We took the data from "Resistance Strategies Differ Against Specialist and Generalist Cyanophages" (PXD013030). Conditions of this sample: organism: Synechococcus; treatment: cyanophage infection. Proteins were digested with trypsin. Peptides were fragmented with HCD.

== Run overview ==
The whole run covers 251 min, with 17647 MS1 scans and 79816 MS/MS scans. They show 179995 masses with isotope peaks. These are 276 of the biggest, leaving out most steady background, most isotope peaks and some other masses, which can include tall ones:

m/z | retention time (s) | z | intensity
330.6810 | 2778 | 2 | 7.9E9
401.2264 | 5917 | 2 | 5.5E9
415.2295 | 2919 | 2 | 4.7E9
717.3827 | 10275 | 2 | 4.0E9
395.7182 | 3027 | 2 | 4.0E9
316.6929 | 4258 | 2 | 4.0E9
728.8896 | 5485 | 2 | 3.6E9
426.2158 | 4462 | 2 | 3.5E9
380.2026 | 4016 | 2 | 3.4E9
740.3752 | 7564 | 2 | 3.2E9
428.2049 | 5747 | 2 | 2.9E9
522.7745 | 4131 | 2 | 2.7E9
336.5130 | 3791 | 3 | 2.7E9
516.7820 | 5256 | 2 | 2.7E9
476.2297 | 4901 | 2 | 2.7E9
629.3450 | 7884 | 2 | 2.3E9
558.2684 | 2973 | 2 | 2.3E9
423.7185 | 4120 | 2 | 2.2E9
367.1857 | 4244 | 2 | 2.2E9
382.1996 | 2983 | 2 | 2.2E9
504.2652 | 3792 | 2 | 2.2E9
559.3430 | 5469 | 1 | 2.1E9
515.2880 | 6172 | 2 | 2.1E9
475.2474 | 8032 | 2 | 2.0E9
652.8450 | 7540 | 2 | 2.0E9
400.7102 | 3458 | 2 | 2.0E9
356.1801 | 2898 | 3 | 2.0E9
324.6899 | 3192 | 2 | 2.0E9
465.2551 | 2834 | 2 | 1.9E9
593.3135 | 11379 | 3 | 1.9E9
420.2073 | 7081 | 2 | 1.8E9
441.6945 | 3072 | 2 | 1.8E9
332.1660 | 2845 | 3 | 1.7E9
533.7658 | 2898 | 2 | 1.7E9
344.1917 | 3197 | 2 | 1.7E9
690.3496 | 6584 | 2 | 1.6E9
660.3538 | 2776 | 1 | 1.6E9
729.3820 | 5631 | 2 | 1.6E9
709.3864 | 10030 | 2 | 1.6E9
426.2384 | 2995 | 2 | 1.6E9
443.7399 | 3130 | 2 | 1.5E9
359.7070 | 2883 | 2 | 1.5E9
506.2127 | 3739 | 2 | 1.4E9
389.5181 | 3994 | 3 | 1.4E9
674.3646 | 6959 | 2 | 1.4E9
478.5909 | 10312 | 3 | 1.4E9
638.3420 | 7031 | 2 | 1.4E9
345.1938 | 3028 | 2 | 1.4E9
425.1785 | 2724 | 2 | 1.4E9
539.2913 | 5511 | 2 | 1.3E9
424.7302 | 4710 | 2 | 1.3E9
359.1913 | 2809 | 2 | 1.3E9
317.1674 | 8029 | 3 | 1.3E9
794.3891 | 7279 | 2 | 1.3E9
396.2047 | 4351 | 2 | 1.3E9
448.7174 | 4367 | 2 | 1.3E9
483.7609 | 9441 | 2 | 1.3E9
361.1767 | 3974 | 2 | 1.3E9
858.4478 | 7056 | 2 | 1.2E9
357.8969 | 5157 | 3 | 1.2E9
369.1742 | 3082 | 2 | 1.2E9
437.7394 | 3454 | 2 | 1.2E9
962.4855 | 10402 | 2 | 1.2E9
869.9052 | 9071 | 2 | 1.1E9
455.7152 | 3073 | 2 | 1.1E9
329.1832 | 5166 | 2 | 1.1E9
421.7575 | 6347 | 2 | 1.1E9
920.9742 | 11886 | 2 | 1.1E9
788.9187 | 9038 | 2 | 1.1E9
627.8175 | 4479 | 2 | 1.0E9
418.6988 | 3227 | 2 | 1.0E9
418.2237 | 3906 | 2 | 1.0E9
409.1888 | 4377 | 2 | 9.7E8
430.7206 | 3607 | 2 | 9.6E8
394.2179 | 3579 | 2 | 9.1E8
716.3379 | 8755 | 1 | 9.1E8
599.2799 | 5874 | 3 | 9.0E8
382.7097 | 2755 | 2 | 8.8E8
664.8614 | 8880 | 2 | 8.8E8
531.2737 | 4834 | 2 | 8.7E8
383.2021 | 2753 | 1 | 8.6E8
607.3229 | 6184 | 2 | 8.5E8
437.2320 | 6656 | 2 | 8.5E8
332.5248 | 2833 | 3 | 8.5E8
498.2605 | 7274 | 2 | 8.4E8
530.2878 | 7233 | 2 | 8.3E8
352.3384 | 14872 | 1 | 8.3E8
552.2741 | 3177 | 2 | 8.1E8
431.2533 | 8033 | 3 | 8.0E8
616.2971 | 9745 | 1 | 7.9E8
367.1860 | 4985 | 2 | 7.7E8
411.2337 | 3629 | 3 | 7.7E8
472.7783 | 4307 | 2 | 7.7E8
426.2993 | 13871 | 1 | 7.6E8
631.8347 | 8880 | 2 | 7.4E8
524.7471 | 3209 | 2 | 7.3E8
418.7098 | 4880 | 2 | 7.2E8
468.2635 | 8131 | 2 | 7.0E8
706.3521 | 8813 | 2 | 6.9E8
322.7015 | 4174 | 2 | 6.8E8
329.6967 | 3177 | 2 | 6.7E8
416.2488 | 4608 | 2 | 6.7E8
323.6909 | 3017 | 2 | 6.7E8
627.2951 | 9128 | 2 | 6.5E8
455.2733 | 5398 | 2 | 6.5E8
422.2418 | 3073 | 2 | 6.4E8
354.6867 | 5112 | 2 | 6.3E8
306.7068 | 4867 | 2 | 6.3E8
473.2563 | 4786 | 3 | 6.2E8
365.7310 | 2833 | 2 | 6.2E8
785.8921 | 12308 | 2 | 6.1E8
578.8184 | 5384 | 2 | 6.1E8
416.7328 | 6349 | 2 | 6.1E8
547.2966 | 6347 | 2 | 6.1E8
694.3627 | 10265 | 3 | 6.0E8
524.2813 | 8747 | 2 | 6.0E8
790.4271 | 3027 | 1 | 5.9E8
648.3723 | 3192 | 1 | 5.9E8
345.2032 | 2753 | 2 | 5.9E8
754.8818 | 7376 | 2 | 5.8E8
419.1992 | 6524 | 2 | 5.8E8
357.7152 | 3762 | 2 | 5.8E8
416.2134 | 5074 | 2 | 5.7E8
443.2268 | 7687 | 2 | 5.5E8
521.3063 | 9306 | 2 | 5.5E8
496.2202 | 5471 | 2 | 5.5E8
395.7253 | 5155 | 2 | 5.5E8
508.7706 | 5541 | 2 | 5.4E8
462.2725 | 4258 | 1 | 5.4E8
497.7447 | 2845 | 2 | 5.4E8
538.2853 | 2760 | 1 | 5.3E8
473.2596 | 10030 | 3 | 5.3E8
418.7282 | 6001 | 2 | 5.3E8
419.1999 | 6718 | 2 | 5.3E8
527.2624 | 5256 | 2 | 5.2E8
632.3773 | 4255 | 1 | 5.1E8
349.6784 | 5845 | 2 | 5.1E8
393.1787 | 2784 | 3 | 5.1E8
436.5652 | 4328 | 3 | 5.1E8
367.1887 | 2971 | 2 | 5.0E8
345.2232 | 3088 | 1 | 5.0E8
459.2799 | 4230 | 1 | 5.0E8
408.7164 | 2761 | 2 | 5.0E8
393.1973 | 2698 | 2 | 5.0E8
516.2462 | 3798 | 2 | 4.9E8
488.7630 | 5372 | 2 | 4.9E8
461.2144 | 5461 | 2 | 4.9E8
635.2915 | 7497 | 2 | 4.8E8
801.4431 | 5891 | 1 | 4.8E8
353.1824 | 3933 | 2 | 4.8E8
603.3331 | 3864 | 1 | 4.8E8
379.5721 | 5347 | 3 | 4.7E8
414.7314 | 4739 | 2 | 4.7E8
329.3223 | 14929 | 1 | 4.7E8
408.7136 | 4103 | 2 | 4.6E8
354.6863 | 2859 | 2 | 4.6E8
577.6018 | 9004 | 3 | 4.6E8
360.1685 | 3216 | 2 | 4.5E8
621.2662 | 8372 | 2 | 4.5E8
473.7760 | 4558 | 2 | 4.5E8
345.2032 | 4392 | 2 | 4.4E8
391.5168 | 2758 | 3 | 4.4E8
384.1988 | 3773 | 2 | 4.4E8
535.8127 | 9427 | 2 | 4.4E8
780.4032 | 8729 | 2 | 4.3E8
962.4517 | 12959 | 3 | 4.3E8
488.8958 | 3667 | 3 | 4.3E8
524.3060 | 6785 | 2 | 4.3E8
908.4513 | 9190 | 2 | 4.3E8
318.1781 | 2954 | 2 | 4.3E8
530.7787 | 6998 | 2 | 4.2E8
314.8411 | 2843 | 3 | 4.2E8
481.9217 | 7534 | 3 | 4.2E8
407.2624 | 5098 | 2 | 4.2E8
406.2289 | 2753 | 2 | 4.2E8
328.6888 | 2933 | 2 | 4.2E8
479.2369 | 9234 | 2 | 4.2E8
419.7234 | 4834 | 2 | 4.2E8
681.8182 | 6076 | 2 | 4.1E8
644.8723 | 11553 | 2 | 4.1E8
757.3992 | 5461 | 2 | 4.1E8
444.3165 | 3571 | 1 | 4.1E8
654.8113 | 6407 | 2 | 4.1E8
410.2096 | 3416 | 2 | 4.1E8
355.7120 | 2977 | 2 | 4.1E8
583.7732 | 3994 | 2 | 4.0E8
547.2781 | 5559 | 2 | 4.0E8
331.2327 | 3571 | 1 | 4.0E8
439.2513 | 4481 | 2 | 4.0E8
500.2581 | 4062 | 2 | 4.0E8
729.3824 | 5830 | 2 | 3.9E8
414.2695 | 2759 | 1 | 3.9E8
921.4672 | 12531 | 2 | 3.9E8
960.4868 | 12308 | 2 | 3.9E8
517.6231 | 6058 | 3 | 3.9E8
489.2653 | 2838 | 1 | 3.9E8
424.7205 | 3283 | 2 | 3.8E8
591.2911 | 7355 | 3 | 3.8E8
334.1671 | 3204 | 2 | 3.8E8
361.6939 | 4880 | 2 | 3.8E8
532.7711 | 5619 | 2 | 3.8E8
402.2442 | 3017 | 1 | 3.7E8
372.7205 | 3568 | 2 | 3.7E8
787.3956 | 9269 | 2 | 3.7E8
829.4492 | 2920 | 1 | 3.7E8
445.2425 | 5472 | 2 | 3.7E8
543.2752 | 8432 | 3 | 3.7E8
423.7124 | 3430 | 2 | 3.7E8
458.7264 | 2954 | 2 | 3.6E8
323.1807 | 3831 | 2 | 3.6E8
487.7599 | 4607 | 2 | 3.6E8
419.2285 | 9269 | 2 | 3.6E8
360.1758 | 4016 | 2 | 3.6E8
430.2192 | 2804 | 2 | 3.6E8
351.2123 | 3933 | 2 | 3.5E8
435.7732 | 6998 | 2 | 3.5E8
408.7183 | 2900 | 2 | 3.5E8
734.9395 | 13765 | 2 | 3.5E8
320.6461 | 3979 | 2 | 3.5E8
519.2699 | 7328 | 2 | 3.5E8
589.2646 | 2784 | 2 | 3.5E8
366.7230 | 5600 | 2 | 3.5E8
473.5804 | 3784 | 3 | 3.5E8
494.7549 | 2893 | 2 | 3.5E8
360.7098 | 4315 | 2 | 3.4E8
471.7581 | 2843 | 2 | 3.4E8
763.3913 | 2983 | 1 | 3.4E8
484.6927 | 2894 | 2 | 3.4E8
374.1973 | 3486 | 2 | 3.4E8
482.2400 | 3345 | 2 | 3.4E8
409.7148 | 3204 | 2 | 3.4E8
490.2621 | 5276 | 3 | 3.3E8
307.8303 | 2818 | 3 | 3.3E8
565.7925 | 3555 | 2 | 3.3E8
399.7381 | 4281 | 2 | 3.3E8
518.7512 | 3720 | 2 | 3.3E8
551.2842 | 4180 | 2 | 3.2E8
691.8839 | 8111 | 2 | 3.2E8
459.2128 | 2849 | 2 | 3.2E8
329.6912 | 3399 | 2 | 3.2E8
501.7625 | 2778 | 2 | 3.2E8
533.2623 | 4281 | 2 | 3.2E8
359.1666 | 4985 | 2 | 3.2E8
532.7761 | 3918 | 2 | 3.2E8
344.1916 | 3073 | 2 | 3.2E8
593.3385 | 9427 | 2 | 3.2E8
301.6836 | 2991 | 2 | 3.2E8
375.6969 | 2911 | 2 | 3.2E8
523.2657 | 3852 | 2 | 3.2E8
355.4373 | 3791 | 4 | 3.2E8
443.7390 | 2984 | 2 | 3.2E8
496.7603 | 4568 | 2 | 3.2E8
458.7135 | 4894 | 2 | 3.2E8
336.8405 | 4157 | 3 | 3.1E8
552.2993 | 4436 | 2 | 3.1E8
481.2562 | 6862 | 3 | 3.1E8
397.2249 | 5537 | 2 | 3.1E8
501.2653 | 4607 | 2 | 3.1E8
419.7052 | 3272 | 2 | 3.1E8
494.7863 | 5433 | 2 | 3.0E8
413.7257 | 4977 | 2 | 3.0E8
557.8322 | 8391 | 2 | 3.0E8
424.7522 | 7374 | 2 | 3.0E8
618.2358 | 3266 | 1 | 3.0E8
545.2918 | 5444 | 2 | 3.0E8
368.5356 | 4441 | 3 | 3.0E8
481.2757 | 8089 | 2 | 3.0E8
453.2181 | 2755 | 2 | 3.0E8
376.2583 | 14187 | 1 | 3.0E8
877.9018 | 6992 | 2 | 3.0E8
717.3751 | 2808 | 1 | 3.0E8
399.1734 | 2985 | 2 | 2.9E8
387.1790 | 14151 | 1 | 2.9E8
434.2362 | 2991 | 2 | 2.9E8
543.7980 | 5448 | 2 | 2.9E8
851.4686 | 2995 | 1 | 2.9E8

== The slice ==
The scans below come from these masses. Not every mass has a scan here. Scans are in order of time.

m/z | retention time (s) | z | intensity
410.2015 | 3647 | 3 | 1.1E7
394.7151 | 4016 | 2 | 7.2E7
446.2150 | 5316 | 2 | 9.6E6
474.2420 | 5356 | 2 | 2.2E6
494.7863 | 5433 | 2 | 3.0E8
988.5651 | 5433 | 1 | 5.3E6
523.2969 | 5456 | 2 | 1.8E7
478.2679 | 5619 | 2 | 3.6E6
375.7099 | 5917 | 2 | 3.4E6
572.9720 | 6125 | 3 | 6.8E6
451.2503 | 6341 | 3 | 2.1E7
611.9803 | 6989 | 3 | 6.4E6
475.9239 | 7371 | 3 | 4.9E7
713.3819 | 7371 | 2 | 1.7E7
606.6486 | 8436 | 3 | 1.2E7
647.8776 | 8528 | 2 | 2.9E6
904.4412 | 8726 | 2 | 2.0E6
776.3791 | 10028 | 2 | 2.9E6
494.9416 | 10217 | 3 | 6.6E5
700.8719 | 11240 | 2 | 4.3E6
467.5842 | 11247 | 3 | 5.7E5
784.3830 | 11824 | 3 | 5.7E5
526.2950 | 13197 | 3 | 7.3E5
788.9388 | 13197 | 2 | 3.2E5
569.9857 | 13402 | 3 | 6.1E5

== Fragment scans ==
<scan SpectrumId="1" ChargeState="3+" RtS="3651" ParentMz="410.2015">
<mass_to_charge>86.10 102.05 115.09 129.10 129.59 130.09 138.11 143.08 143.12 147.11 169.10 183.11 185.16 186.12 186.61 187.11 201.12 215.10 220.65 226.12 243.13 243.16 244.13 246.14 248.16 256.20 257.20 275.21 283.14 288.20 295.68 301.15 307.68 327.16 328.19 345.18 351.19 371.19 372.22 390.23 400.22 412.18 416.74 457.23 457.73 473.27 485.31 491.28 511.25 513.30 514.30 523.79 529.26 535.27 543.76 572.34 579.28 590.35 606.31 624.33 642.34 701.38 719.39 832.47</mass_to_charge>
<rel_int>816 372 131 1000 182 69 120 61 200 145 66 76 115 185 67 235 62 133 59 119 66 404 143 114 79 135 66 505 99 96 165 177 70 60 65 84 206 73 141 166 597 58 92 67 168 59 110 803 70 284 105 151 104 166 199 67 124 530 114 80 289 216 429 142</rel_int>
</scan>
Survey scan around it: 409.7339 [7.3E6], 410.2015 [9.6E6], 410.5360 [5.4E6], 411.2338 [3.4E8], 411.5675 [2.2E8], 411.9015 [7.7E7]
Marked peaks: 288.20 -> y2; 514.30 -> y4; 457.73 -> y7++; 543.76 -> y9++; 579.28 -> y10++; 143.08 -> b2; 400.22 -> y3-NH3; 115.09 -> a2; 86.10 -> Imm-L/I; 102.05 -> Imm-E
Peptide matches: {"AAGDERDPEIR": "confident, 98%"}

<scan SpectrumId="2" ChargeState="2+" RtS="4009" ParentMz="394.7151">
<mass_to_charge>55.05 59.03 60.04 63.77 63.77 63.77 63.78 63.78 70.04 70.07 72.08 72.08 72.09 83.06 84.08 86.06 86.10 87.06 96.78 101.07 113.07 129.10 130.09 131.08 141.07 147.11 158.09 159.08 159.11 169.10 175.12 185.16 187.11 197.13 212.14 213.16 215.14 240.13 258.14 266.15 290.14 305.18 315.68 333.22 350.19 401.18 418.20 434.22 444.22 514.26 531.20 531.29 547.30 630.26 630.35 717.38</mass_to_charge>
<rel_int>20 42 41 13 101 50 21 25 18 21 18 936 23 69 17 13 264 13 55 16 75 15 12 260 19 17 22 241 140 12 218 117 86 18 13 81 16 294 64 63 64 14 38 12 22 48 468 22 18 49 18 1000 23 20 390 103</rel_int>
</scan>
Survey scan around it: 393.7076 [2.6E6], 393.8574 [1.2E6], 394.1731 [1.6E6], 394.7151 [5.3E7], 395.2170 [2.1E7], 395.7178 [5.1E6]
Marked peaks: 175.12 -> y1; 290.14 -> y2; 418.20 -> y3; 531.29 -> y4; 266.15 -> y4++; 630.35 -> y5; 315.68 -> y5++; 717.38 -> y6; 159.08 -> b2; 258.14 -> b3; 158.09 -> y1-NH3; 401.18 -> y3-NH3; 514.26 -> y4-NH3; 350.19 -> y6-H2O++; 141.07 -> b2-H2O; 240.13 -> b3-H2O; 131.08 -> a2; 159.11 -> SV-CO internal; 169.10 -> SV-H2O internal; 185.16 -> VL-CO internal; 187.11 -> SV internal; 213.16 -> VL internal; 60.04 -> Imm-S; 72.08 -> Imm-V; 86.10 -> Imm-L/I; 101.07 -> Imm-Q
Peptide matches: {"ASVLQDR": "confident, 99%"}

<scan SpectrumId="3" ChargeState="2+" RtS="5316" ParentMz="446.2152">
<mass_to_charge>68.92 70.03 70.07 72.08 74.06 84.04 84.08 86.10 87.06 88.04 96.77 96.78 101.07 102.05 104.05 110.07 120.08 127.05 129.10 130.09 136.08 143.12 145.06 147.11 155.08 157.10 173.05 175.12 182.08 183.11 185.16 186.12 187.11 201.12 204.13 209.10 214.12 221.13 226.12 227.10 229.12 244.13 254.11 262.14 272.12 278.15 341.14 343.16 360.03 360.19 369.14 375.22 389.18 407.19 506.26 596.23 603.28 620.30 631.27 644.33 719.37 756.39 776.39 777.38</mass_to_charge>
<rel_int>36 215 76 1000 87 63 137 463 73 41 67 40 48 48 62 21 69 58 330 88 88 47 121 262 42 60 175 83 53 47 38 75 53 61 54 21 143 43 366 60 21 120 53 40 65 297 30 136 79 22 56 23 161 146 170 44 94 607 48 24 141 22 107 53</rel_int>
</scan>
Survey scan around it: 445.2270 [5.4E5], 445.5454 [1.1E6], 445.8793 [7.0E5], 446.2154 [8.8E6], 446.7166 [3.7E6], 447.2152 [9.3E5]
Marked peaks: 147.11 -> y1; 278.15 -> y2; 407.19 -> y3; 506.26 -> y4; 620.30 -> y5; 719.37 -> y6; 360.19 -> y6++; 776.39 -> y7; 173.05 -> b2; 272.12 -> b3; 129.10 -> y1-H2O; 130.09 -> y1-NH3; 389.18 -> y3-H2O; 603.28 -> y5-NH3; 254.11 -> b3-H2O; 369.14 -> b4-NH3; 88.04 -> a1; 145.06 -> a2; 244.13 -> a3; 157.10 -> GV internal; 186.12 -> VN-CO internal; 201.12 -> VE-CO internal; 214.12 -> VN internal; 229.12 -> VE internal; 343.16 -> NVE internal; 72.08 -> Imm-V; 84.04 -> Imm-E-H2O; 84.08 -> Imm-K-NH3; 87.06 -> Imm-N; 102.05 -> Imm-E; 104.05 -> Imm-M
Peptide matches: {"N(deam)GVNVEMK": "fairly confident, 95%"}

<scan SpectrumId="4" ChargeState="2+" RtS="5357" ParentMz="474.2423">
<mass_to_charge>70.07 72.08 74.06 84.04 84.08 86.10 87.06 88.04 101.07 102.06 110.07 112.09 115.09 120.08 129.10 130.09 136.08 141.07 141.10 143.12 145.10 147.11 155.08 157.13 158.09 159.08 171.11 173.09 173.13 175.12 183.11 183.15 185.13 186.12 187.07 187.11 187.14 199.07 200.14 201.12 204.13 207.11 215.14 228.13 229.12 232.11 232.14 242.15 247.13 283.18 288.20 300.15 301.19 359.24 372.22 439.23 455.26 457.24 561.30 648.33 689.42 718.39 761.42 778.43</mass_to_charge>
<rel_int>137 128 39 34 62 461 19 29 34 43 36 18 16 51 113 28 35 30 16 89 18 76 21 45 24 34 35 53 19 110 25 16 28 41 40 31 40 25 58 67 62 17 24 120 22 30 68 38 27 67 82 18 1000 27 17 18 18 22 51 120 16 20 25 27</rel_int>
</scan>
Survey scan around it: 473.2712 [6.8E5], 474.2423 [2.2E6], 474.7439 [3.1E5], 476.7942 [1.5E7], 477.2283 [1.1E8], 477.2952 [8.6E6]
Marked peaks: 175.12 -> y1; 288.20 -> y2; 561.30 -> y5; 648.33 -> y6; 761.42 -> y7; 187.07 -> b2; 300.15 -> b3; 158.09 -> y1-NH3; 159.08 -> a2; 74.06 -> Imm-T; 86.10 -> Imm-L/I; 88.04 -> Imm-D; 112.09 -> Imm-R-NH3
Peptide matches: {"ADLSGTDLR": "leaning, 65%"}

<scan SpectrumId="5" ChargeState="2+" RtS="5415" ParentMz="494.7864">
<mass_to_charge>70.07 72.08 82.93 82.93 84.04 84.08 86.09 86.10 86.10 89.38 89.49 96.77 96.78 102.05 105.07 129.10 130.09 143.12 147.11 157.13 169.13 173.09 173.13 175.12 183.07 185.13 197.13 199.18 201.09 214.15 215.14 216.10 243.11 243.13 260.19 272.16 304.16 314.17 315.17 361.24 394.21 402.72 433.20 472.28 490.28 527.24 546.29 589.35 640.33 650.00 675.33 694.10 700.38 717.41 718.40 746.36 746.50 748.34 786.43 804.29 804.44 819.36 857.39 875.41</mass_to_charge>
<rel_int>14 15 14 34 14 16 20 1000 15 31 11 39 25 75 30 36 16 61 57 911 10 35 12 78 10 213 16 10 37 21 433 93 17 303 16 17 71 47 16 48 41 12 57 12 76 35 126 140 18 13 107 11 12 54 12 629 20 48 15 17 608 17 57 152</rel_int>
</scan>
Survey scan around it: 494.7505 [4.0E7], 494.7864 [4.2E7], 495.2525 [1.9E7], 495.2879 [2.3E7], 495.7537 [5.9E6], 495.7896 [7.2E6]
Marked peaks: 147.11 -> y1; 260.19 -> y2; 361.24 -> y3; 490.28 -> y4; 589.35 -> y5; 717.41 -> y6; 804.44 -> y7; 402.72 -> y7++; 185.13 -> b2; 272.16 -> b3; 129.10 -> y1-H2O; 130.09 -> y1-NH3; 472.28 -> y4-H2O; 700.38 -> y6-NH3; 786.43 -> y7-H2O; 394.21 -> y7-NH3++; 157.13 -> a2; 197.13 -> TI-H2O internal; 215.14 -> TI internal; 216.10 -> SQ internal; 315.17 -> SQV internal; 72.08 -> Imm-V; 84.04 -> Imm-E-H2O; 84.08 -> Imm-K-NH3; 86.10 -> Imm-L/I; 102.05 -> Imm-E
Peptide matches: {"AISQVETIK": "confident, 99%"}

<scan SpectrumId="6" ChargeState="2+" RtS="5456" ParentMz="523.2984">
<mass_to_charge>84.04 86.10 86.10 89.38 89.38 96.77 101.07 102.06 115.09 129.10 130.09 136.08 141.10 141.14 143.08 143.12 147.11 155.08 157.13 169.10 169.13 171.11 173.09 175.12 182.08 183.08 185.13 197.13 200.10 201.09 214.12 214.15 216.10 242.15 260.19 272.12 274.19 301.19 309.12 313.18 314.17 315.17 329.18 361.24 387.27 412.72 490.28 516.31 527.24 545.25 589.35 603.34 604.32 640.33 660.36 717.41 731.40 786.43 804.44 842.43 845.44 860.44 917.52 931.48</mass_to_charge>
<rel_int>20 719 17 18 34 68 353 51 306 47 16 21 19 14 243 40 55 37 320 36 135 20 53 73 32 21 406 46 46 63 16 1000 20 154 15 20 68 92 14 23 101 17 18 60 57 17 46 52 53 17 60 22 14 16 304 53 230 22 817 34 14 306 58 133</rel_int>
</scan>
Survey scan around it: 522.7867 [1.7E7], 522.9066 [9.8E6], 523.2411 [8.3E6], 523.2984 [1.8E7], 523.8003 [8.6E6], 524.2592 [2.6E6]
Compared with scan 5, the neutral mass is about 57.02 Da heavier. Recurring here: scan 5's y1, y2, y3, y4, y5, y6 and y7. Moved by the same mass: that scan's b2 to 242.15, b3 to 329.18.
Marked peaks: 147.11 -> y1; 260.19 -> y2; 361.24 -> y3; 490.28 -> y4; 589.35 -> y5; 717.41 -> y6; 804.44 -> y7; 917.52 -> y8; 242.15 -> b2; 329.18 -> b3; 129.10 -> y1-H2O; 130.09 -> y1-NH3; 786.43 -> y7-H2O; 101.07 -> a1; 214.15 -> a2; 301.19 -> a3; 216.10 -> SQ internal; 315.17 -> SQV internal; 84.04 -> Imm-E-H2O; 86.10 -> Imm-L/I; 102.06 -> Imm-E
Peptide matches: {"(cam)-AISQVETIK": "leaning, 80%"}

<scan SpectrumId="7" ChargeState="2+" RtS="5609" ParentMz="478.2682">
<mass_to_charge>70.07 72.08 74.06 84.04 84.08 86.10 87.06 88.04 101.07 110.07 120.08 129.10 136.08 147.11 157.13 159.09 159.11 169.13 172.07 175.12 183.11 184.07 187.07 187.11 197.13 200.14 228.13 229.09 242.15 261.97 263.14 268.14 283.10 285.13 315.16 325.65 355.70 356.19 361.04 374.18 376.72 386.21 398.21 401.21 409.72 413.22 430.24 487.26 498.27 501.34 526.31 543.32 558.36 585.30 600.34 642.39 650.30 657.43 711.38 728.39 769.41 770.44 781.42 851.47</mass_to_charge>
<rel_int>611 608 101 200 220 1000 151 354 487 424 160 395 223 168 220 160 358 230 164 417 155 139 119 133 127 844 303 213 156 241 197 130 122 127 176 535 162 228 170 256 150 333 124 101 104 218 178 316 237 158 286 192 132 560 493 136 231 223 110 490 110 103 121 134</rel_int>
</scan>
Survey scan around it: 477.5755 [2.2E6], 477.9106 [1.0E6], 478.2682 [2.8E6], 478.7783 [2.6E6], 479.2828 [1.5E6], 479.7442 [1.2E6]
Marked peaks: 175.12 -> y1; 386.21 -> y3; 487.26 -> y4; 600.34 -> y5; 228.13 -> b2; 356.19 -> b3; 781.42 -> b7; 711.38 -> y6-NH3; 355.70 -> y6-H2O++; 87.06 -> a1; 200.14 -> a2; 70.07 -> Imm-P; 74.06 -> Imm-T; 84.04 -> Imm-Q-NH3; 86.10 -> Imm-L/I; 101.07 -> Imm-Q
Peptide matches: {"NLQLTPNR": "confident, 99%"}
Further peaks fit a co-eluting peptide: HFIHDPVSPPER/3 at m/z 477.58, with 285.13 -> b2; 398.21 -> b3; 401.21 -> y3; 498.27 -> y4; 585.30 -> y5; 650.30 -> b5

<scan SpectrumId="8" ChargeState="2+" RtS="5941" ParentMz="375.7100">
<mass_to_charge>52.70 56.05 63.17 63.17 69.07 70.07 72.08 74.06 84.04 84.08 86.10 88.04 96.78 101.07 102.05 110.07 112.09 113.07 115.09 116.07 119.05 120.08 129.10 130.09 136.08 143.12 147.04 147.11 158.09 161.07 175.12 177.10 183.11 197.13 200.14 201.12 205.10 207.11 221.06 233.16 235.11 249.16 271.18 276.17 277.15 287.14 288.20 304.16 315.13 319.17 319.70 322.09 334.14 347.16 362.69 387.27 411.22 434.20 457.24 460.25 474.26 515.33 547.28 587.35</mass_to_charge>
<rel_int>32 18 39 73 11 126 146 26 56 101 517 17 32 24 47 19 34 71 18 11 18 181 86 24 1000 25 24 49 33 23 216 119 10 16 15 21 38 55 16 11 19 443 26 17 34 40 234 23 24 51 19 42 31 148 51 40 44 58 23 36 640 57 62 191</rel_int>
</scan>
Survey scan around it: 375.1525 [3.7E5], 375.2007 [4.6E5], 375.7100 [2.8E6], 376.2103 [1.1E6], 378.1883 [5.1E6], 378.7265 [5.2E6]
Marked peaks: no assignments
Peptide matches: unidentified

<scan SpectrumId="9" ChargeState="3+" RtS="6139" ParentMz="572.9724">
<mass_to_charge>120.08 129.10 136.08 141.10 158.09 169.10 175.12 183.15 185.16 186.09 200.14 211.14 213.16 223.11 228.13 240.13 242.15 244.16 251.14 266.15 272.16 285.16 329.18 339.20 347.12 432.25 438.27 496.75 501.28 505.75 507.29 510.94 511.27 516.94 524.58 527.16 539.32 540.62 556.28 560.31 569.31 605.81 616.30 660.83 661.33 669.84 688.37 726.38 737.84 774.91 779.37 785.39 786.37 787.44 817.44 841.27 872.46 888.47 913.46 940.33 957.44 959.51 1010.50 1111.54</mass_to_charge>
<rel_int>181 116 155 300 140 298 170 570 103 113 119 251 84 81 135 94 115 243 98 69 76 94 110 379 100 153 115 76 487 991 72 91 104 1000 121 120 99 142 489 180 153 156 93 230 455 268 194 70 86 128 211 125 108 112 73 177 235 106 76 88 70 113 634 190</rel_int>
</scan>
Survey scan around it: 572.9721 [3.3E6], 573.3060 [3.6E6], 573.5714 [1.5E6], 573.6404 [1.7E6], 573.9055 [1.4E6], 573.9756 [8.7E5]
Marked peaks: 175.12 -> y1; 432.25 -> y4; 569.31 -> y5; 285.16 -> y5++; 785.39 -> y7; 1010.50 -> y10; 505.75 -> y10++; 1111.54 -> y11; 556.28 -> y11++; 605.81 -> y12++; 669.84 -> y13++; 726.38 -> y14++; 774.91 -> y15++; 516.94 -> y15+++; 540.62 -> y16+++; 169.10 -> b2; 266.15 -> b3; 507.29 -> b5; 158.09 -> y1-NH3; 496.75 -> y10-H2O++; 660.83 -> y13-H2O++; 661.33 -> y13-NH3++; 787.44 -> b8-NH3; 141.10 -> a2; 183.15 -> PI-CO internal; 200.14 -> QV-CO internal; 211.14 -> PI internal; 228.13 -> QV internal; 242.15 -> IQ internal; 329.18 -> QVT internal; 339.20 -> PIQ internal; 438.27 -> PIQV internal; 539.32 -> PIQVT internal
Peptide matches: {"PAPIQVTPGASEHTVGR": "confident, 99%"}

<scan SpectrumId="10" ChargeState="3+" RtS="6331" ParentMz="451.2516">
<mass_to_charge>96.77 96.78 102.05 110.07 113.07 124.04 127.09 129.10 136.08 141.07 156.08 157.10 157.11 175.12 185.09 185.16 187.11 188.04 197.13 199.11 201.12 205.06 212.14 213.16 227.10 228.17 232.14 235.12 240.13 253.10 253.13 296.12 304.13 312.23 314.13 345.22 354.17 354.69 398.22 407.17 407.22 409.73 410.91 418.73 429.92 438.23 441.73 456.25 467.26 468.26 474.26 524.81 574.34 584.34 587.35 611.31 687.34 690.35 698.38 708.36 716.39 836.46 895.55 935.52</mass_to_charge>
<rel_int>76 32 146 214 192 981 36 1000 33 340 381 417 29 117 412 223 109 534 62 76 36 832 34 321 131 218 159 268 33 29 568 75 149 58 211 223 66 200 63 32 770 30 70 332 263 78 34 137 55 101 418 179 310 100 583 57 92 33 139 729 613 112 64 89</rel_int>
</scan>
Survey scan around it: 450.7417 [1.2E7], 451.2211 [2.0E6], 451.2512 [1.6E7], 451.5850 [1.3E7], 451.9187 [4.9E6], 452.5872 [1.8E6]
Marked peaks: 156.08 -> y1; 253.13 -> y2; 354.17 -> y3; 467.26 -> y4; 611.31 -> y6; 708.36 -> y7; 354.69 -> y7++; 836.46 -> y8; 418.73 -> y8++; 935.52 -> y9; 468.26 -> y9++; 524.81 -> y10++; 574.34 -> y11++; 205.06 -> b2; 304.13 -> b3; 235.12 -> y2-H2O; 690.35 -> y7-H2O; 409.73 -> y8-H2O++; 141.07 -> b2-CH4SO; 240.13 -> b3-CH4SO; 429.92 -> precursor-CH4SO+++; 312.23 -> VLV internal; 456.25 -> PGSIT internal; 110.07 -> Imm-H
Peptide matches: {"GM(ox)VLVKPGSITPH": "confident, 99%"}

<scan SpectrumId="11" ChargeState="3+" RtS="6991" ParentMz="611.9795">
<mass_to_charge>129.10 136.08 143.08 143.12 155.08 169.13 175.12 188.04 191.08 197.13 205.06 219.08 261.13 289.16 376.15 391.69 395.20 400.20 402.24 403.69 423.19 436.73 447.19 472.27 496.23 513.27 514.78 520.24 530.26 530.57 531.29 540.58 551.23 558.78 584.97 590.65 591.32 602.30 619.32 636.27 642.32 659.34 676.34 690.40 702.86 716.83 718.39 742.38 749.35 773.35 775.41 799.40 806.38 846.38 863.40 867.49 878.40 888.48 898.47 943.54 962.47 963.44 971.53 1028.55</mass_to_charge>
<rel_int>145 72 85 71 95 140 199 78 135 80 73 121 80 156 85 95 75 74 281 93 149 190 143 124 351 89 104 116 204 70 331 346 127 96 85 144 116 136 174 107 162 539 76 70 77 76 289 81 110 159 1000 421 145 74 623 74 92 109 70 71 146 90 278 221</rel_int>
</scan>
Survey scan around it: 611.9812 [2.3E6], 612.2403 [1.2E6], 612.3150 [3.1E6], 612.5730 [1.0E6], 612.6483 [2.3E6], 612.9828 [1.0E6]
Marked peaks: 175.12 -> y1; 289.16 -> y2; 402.24 -> y3; 531.29 -> y4; 659.34 -> y5; 806.38 -> y6; 403.69 -> y6++; 863.40 -> y7; 962.47 -> y8; 530.26 -> y9++; 558.78 -> y10++; 423.19 -> b4; 619.32 -> b6; 718.39 -> b7; 775.41 -> b8; 436.73 -> b9++; 971.53 -> b10; 1028.55 -> b11; 514.78 -> b11++; 642.32 -> y5-NH3; 742.38 -> y6-CH4SO; 799.40 -> y7-CH4SO; 846.38 -> y7-NH3; 898.47 -> y8-CH4SO; 143.12 -> a2; 395.20 -> a4; 591.32 -> a6; 943.54 -> a10; 590.65 -> precursor-CH4SO+++; 155.08 -> GP internal; 169.13 -> PV-CO internal; 197.13 -> PV internal; 205.06 -> GM(ox) internal
Peptide matches: {"LGDHPVVGPVGM(ox)QELNR": "confident, 99%"}

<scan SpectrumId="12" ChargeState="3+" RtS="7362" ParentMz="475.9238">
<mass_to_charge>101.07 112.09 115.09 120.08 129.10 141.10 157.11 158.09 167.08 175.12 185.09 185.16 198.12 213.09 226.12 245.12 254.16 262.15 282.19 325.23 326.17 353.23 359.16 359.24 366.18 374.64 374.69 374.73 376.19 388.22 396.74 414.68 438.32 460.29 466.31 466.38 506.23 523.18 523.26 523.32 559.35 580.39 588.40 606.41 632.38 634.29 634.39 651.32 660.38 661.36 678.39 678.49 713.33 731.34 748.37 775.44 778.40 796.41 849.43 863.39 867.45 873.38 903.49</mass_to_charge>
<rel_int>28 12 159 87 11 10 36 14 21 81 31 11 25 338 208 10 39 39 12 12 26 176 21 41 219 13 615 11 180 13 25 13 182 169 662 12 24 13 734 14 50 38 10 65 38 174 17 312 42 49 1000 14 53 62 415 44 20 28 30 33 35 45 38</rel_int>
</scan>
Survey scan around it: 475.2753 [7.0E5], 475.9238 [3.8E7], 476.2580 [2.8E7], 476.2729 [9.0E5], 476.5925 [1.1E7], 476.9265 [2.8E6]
Marked peaks: 175.12 -> y1; 262.15 -> y2; 376.19 -> y3; 523.26 -> y4; 651.32 -> y5; 748.37 -> y6; 374.69 -> y6++; 254.16 -> b2; 353.23 -> b3; 466.31 -> b4; 282.19 -> b5++; 678.39 -> b6; 775.44 -> b7; 388.22 -> b7++; 157.11 -> y1-H2O; 158.09 -> y1-NH3; 245.12 -> y2-NH3; 359.16 -> y3-NH3; 506.23 -> y4-NH3; 634.29 -> y5-NH3; 731.34 -> y6-NH3; 366.18 -> y6-NH3++; 660.38 -> b6-H2O; 661.36 -> b6-NH3; 325.23 -> a3; 438.32 -> a4; 185.09 -> PD-CO internal; 198.12 -> PQ-CO internal; 213.09 -> PD internal; 226.12 -> PQ internal; 326.17 -> LPD internal; 101.07 -> Imm-Q; 112.09 -> Imm-R-NH3; 120.08 -> Imm-F
Peptide matches: {"RPVLPDPQFNSR": "confident, 99%"}

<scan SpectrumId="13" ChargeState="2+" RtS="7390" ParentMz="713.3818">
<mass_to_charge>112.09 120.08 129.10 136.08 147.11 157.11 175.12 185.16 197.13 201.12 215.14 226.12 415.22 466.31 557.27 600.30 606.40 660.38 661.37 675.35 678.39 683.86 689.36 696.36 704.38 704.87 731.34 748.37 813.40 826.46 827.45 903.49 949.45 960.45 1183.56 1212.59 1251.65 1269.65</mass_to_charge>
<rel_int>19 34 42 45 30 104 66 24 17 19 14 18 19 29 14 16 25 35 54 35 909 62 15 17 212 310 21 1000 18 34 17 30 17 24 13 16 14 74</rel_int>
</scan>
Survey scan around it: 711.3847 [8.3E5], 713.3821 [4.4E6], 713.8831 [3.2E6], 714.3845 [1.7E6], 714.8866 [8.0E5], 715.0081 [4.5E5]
Same neutral mass as scan 12, in a different charge state and at about the same time. The peaks in common include that scan's b4, b6, y1 and y6.
Marked peaks: 175.12 -> y1; 748.37 -> y6; 960.45 -> y8; 1269.65 -> y11; 466.31 -> b4; 678.39 -> b6; 1251.65 -> b11; 157.11 -> y1-H2O; 731.34 -> y6-NH3; 660.38 -> b6-H2O; 661.37 -> b6-NH3; 704.38 -> precursor-H2O++; 704.87 -> precursor-NH3++; 197.13 -> PV internal; 226.12 -> PQ internal; 112.09 -> Imm-R-NH3; 120.08 -> Imm-F
Peptide matches: {"RPVLPDPQFNSR": "fairly confident, 90%"}

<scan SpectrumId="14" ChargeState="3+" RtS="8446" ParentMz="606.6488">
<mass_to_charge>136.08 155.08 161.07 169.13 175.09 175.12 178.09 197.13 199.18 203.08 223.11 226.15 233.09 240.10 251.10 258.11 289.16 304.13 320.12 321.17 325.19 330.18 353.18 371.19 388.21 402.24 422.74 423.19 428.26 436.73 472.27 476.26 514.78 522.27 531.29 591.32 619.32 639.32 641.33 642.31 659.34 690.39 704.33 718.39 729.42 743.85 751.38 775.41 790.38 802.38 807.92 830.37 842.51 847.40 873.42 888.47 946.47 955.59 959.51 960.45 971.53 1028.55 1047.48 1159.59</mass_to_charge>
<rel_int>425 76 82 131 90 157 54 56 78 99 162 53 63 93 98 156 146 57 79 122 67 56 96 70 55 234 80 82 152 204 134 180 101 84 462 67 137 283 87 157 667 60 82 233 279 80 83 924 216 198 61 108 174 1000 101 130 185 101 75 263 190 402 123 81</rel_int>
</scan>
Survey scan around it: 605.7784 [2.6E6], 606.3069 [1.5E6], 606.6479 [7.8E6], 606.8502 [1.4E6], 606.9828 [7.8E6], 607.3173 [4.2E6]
Against scan 11, this peptide measures about 15.99 Da lighter. Recurring here: that scan's b10, b11, b11++, y1, y2, y3, y4 and y5. Shifted by that mass, divided by the ion's charge: that scan's y6 to 790.38, y7 to 847.40, y8 to 946.47, y9++ to 522.27.
Marked peaks: 175.12 -> y1; 289.16 -> y2; 402.24 -> y3; 531.29 -> y4; 659.34 -> y5; 330.18 -> y5++; 790.38 -> y6; 847.40 -> y7; 946.47 -> y8; 522.27 -> y9++; 423.19 -> b4; 619.32 -> b6; 718.39 -> b7; 775.41 -> b8; 388.21 -> b8++; 436.73 -> b9++; 971.53 -> b10; 1028.55 -> b11; 514.78 -> b11++; 1159.59 -> b12; 641.33 -> y5-H2O; 321.17 -> y5-H2O++; 830.37 -> y7-NH3; 591.32 -> a6; 690.39 -> a7; 155.08 -> GP internal; 169.13 -> PV-CO internal; 197.13 -> PV internal; 240.10 -> QE-H2O internal; 258.11 -> QE internal; 353.18 -> QEL-H2O internal; 371.19 -> QEL internal
Peptide matches: {"LGDHPVVGPVGMQELNR": "confident, 99%"}

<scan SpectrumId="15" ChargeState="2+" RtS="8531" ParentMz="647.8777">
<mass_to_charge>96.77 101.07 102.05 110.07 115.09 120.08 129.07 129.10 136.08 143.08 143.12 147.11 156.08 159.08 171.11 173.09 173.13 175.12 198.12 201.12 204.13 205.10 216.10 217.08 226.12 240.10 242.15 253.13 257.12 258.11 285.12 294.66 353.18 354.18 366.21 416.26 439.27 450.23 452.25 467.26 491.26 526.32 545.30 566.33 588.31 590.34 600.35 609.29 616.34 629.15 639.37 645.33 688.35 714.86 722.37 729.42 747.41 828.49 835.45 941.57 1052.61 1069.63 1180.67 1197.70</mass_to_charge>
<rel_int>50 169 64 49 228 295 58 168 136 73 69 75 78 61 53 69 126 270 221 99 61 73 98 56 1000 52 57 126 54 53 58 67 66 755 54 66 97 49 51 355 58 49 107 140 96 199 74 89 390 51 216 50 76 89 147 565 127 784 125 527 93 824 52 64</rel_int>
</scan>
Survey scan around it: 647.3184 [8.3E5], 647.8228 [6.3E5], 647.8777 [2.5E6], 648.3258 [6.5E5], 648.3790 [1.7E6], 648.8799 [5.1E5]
Marked peaks: 175.12 -> y1; 416.26 -> y3; 545.30 -> y4; 616.34 -> y5; 729.42 -> y6; 828.49 -> y7; 941.57 -> y8; 1069.63 -> y9; 1197.70 -> y10; 226.12 -> b2; 354.18 -> b3; 467.26 -> b4; 566.33 -> b5; 1052.61 -> y9-NH3; 526.32 -> y9-H2O++; 1180.67 -> y10-NH3; 590.34 -> y10-H2O++; 450.23 -> b4-NH3; 198.12 -> a2; 439.27 -> a4; 639.37 -> precursor-NH3++; 240.10 -> EQ-H2O internal; 242.15 -> QI internal; 257.12 -> QQ internal; 258.11 -> EQ internal; 101.07 -> Imm-Q; 102.05 -> Imm-E
Peptide matches: {"PQQIVIAEQLR": "confident, 99%"}

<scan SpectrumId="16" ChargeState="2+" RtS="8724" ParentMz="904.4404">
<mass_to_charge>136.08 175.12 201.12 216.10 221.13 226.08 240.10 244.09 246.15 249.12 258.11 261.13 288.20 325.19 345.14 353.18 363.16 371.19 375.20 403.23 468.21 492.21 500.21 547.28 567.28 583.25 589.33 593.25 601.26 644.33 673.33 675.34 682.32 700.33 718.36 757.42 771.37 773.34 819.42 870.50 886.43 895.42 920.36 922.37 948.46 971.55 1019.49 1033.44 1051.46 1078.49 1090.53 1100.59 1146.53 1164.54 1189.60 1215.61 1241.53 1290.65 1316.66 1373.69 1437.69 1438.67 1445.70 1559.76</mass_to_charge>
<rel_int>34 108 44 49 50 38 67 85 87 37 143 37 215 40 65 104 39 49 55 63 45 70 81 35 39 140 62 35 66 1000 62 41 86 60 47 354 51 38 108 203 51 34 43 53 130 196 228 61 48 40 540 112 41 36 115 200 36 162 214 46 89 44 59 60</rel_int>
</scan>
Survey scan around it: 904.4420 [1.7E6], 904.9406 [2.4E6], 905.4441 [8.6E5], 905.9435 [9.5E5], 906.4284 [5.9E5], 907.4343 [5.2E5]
Marked peaks: 175.12 -> y1; 288.20 -> y2; 403.23 -> y3; 589.33 -> y5; 819.42 -> y7; 948.46 -> y8; 1019.49 -> y9; 1090.53 -> y10; 1189.60 -> y11; 1290.65 -> y12; 1437.69 -> y13; 258.11 -> b2; 371.19 -> b3; 1373.69 -> y13-CH4SO; 240.10 -> b2-H2O; 353.18 -> b3-H2O; 500.21 -> b4-H2O; 601.26 -> b5-H2O; 700.33 -> b6-H2O; 771.37 -> b7-H2O
Peptide matches: {"EQIM(ox)TVAAETESVDIR": "confident, 99%"}

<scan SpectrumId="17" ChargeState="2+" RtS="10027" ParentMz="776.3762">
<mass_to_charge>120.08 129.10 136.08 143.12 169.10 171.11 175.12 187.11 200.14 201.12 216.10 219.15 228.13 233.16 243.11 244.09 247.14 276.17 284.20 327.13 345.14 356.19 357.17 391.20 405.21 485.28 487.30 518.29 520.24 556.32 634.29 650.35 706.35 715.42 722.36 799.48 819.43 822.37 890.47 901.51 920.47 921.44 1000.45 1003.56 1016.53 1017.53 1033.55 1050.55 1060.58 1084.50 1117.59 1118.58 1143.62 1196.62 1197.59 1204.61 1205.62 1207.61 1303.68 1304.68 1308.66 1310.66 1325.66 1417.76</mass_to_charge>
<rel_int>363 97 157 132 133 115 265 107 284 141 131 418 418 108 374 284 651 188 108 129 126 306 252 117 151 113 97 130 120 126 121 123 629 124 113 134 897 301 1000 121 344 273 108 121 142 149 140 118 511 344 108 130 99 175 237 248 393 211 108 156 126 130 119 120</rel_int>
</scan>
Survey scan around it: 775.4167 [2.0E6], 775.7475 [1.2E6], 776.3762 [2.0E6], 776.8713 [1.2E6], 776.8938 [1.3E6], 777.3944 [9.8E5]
Marked peaks: 175.12 -> y1; 276.17 -> y2; 405.21 -> y3; 518.29 -> y4; 706.35 -> y6; 890.47 -> y8; 1003.56 -> y9; 1060.58 -> y10; 1207.61 -> y11; 1308.66 -> y12; 244.09 -> b2; 345.14 -> b3; 1143.62 -> y11-CH4SO; 327.13 -> b3-H2O; 216.10 -> a2
Peptide matches: {"NETM(ox)GIALGMIETR": "confident, 99%"}

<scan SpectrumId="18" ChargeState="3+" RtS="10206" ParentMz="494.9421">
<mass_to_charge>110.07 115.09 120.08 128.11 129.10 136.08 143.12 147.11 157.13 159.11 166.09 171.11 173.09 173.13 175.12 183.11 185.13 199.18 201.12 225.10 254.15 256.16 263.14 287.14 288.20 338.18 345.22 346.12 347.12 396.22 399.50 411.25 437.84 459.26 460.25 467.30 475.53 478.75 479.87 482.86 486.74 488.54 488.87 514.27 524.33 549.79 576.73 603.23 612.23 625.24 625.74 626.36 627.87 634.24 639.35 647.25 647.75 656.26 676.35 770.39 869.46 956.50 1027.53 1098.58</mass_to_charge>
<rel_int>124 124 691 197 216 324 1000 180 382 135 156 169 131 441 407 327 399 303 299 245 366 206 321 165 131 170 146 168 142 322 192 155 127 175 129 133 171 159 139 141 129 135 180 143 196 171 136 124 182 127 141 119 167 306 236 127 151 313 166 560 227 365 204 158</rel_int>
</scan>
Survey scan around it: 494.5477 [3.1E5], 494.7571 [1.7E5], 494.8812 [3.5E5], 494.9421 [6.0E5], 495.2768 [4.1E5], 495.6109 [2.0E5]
Marked peaks: 175.12 -> y1; 411.25 -> y3; 524.33 -> y4; 639.35 -> y5; 770.39 -> y6; 869.46 -> y7; 956.50 -> y8; 478.75 -> y8++; 1027.53 -> y9; 514.27 -> y9++; 549.79 -> y10++; 201.12 -> b2; 183.11 -> b2-H2O; 254.15 -> b3-H2O; 173.13 -> a2; 256.16 -> ALA internal; 110.07 -> Imm-H
Peptide matches: {"VTALAASVMDLHVR": "confident, 99%"}

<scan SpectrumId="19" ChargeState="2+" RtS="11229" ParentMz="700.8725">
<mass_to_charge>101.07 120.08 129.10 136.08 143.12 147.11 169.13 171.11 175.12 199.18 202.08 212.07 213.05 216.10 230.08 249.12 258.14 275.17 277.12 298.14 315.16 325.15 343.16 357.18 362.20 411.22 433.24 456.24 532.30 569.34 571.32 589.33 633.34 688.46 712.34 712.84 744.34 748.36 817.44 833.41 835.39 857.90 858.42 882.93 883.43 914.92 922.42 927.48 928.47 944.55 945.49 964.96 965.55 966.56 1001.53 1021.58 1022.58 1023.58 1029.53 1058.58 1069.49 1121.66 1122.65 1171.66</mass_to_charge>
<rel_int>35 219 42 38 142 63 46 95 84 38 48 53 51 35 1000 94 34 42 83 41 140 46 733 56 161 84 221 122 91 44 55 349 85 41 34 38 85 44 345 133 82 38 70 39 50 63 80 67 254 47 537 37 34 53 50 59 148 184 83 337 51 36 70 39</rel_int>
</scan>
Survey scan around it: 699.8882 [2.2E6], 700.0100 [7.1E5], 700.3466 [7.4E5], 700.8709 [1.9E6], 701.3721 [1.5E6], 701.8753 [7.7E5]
Marked peaks: 147.11 -> y1; 275.17 -> y2; 362.20 -> y3; 433.24 -> y4; 589.33 -> y6; 817.44 -> y8; 945.49 -> y9; 1058.58 -> y10; 1171.66 -> y11; 230.08 -> b2; 343.16 -> b3; 456.24 -> b4; 129.10 -> y1-H2O; 258.14 -> y2-NH3; 927.48 -> y9-H2O; 928.47 -> y9-NH3; 212.07 -> b2-H2O; 213.05 -> b2-NH3; 325.15 -> b3-H2O; 202.08 -> a2; 315.16 -> a3; 143.12 -> IG-CO internal; 171.11 -> IG internal; 216.10 -> SQ internal; 357.18 -> LQD internal; 101.07 -> Imm-Q
Peptide matches: {"DNLLQDIGVASQK": "confident, 99%"}

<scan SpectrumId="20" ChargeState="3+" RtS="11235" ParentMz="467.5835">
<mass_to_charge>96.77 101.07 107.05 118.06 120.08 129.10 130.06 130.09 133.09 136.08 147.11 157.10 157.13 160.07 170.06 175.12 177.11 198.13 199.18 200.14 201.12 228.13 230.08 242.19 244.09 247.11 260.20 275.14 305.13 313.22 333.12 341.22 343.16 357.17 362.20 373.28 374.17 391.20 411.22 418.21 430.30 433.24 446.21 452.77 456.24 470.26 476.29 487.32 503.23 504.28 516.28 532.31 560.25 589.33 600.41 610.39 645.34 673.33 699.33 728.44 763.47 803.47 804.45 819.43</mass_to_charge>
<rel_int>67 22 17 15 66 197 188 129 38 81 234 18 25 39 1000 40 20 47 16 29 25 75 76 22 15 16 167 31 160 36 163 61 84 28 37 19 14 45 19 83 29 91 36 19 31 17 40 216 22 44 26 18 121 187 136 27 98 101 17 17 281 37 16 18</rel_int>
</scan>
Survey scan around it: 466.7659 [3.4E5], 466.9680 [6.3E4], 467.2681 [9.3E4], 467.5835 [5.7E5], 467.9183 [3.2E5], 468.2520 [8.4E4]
The same neutral mass as scan 19, in a different charge state and at about the same time. Recurring here: that scan's b2, b3, b4, y1, y3, y4 and y6.
Marked peaks: 147.11 -> y1; 362.20 -> y3; 433.24 -> y4; 532.31 -> y5; 589.33 -> y6; 230.08 -> b2; 343.16 -> b3; 456.24 -> b4; 699.33 -> b6; 129.10 -> y1-H2O; 130.09 -> y1-NH3; 101.07 -> Imm-Q
Peptide matches: {"DNLLQDIGVASQK": "confident, 99%"}

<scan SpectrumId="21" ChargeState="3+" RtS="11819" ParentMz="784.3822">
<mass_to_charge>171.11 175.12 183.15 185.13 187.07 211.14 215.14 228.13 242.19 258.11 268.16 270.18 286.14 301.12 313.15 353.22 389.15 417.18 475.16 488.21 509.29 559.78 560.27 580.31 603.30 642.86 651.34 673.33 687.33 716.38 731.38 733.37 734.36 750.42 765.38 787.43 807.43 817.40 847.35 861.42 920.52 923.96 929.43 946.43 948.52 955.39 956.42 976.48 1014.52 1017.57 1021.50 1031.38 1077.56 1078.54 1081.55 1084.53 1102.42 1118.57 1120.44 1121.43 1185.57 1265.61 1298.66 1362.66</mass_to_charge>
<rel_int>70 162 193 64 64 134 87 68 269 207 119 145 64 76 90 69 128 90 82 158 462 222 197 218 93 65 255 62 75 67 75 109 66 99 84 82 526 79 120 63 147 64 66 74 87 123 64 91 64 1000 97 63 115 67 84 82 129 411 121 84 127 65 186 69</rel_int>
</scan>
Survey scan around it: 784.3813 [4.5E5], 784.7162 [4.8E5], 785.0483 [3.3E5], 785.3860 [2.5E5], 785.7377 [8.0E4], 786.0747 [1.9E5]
Marked peaks: 580.31 -> y6; 651.34 -> y7; 750.42 -> y8; 807.43 -> y9; 920.52 -> y10; 1017.57 -> y11; 509.29 -> y11++; 187.07 -> b2; 258.11 -> b3; 389.15 -> b4; 488.21 -> b5; 1120.44 -> b12; 642.86 -> y14-H2O++; 923.96 -> y20-NH3++; 1031.38 -> b11-H2O; 1102.42 -> b12-H2O; 171.11 -> LG internal; 183.15 -> PL-CO internal; 185.13 -> AI internal; 211.14 -> PL internal; 215.14 -> IT internal; 228.13 -> GVA internal; 268.16 -> PLG internal; 270.18 -> LGV internal; 417.18 -> DAMV internal
Peptide matches: {"ADAMVC(cam)GGAESAITPLGVAGFASAK": "fairly confident, 90%"}

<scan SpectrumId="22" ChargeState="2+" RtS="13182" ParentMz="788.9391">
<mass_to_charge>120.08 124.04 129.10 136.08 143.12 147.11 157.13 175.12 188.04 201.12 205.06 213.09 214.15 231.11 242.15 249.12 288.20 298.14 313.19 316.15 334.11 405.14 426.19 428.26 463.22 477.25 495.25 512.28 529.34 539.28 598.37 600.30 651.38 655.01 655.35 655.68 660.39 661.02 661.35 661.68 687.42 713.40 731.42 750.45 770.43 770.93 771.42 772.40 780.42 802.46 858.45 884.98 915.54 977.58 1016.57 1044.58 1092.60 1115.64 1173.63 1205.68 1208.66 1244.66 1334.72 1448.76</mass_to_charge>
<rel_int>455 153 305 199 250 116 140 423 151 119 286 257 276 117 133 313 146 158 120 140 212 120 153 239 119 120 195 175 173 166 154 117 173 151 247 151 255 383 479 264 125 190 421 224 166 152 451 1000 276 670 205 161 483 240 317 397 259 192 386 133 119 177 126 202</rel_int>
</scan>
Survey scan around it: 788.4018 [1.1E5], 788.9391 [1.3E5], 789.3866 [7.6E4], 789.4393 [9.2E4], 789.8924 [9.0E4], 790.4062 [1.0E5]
Marked peaks: 175.12 -> y1; 288.20 -> y2; 651.38 -> y5; 750.45 -> y6; 977.58 -> y8; 1092.60 -> y9; 1205.68 -> y10; 1334.72 -> y11; 1448.76 -> y12; 600.30 -> b5; 780.42 -> precursor-NH3++; 136.08 -> Imm-Y
Peptide matches: {"KNELDQVVYSLLR": "confident, 99%"}
Further peaks fit a co-eluting peptide: GM(ox)EAEELAAMAAVLR/2 at m/z 789.38, with 205.06 -> b2; 334.11 -> b3; 405.14 -> b4; 529.34 -> y5; 660.39 -> y6; 731.42 -> y7; 802.46 -> y8; 915.54 -> y9; 1044.58 -> y10; 1173.63 -> y11; 1244.66 -> y12

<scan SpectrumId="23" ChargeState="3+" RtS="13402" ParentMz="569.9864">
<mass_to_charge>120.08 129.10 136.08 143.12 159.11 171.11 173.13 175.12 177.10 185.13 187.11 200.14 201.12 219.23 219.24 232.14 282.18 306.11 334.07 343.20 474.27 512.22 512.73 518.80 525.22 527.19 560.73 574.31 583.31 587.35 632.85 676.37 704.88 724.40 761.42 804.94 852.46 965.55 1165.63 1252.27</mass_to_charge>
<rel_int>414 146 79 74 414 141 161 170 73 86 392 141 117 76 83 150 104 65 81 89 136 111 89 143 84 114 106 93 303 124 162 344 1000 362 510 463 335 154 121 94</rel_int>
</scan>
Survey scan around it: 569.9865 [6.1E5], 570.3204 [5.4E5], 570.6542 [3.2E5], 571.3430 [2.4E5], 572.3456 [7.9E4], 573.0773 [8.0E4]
Marked peaks: 175.12 -> y1; 232.14 -> y2; 474.27 -> y4; 587.35 -> y5; 724.40 -> y6; 852.46 -> y7; 965.55 -> y8; 518.80 -> y9++; 1165.63 -> y10; 583.31 -> y10++; 632.85 -> y11++; 676.37 -> y12++; 704.88 -> y13++; 761.42 -> y14++; 804.94 -> y15++; 187.11 -> b2; 574.31 -> y10-H2O++; 282.18 -> b3-H2O; 159.11 -> a2; 143.12 -> LG-CO internal; 171.11 -> LG internal; 173.13 -> SL-CO internal; 185.13 -> AL internal; 201.12 -> SL internal
Peptide matches: {"VSLGSVEALQHLLEGR": "confident, 99%"}

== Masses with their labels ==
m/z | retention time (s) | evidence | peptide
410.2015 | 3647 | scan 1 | AAGDERDPEIR
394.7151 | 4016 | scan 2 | ASVLQDR
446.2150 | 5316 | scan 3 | N(deam)GVNVEMK
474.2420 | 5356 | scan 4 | ADLSGTDLR (uncertain)
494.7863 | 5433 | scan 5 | AISQVETIK
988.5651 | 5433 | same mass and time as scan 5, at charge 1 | AISQVETIK
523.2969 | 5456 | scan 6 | (cam)-AISQVETIK (uncertain)
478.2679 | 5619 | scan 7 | NLQLTPNR
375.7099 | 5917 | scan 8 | unlabelled
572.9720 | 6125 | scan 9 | PAPIQVTPGASEHTVGR
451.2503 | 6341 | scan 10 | GM(ox)VLVKPGSITPH
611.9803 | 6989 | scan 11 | LGDHPVVGPVGM(ox)QELNR
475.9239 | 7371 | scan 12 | RPVLPDPQFNSR
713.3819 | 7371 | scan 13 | RPVLPDPQFNSR
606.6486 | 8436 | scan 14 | LGDHPVVGPVGMQELNR
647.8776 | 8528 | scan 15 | PQQIVIAEQLR
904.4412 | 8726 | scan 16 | EQIM(ox)TVAAETESVDIR
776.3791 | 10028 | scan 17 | NETM(ox)GIALGMIETR
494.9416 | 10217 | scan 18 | VTALAASVMDLHVR
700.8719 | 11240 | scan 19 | DNLLQDIGVASQK
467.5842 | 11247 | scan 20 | DNLLQDIGVASQK
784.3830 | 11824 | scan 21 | ADAMVC(cam)GGAESAITPLGVAGFASAK
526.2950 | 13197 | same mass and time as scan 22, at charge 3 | KNELDQVVYSLLR
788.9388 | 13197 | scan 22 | KNELDQVVYSLLR
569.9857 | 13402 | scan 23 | VSLGSVEALQHLLEGR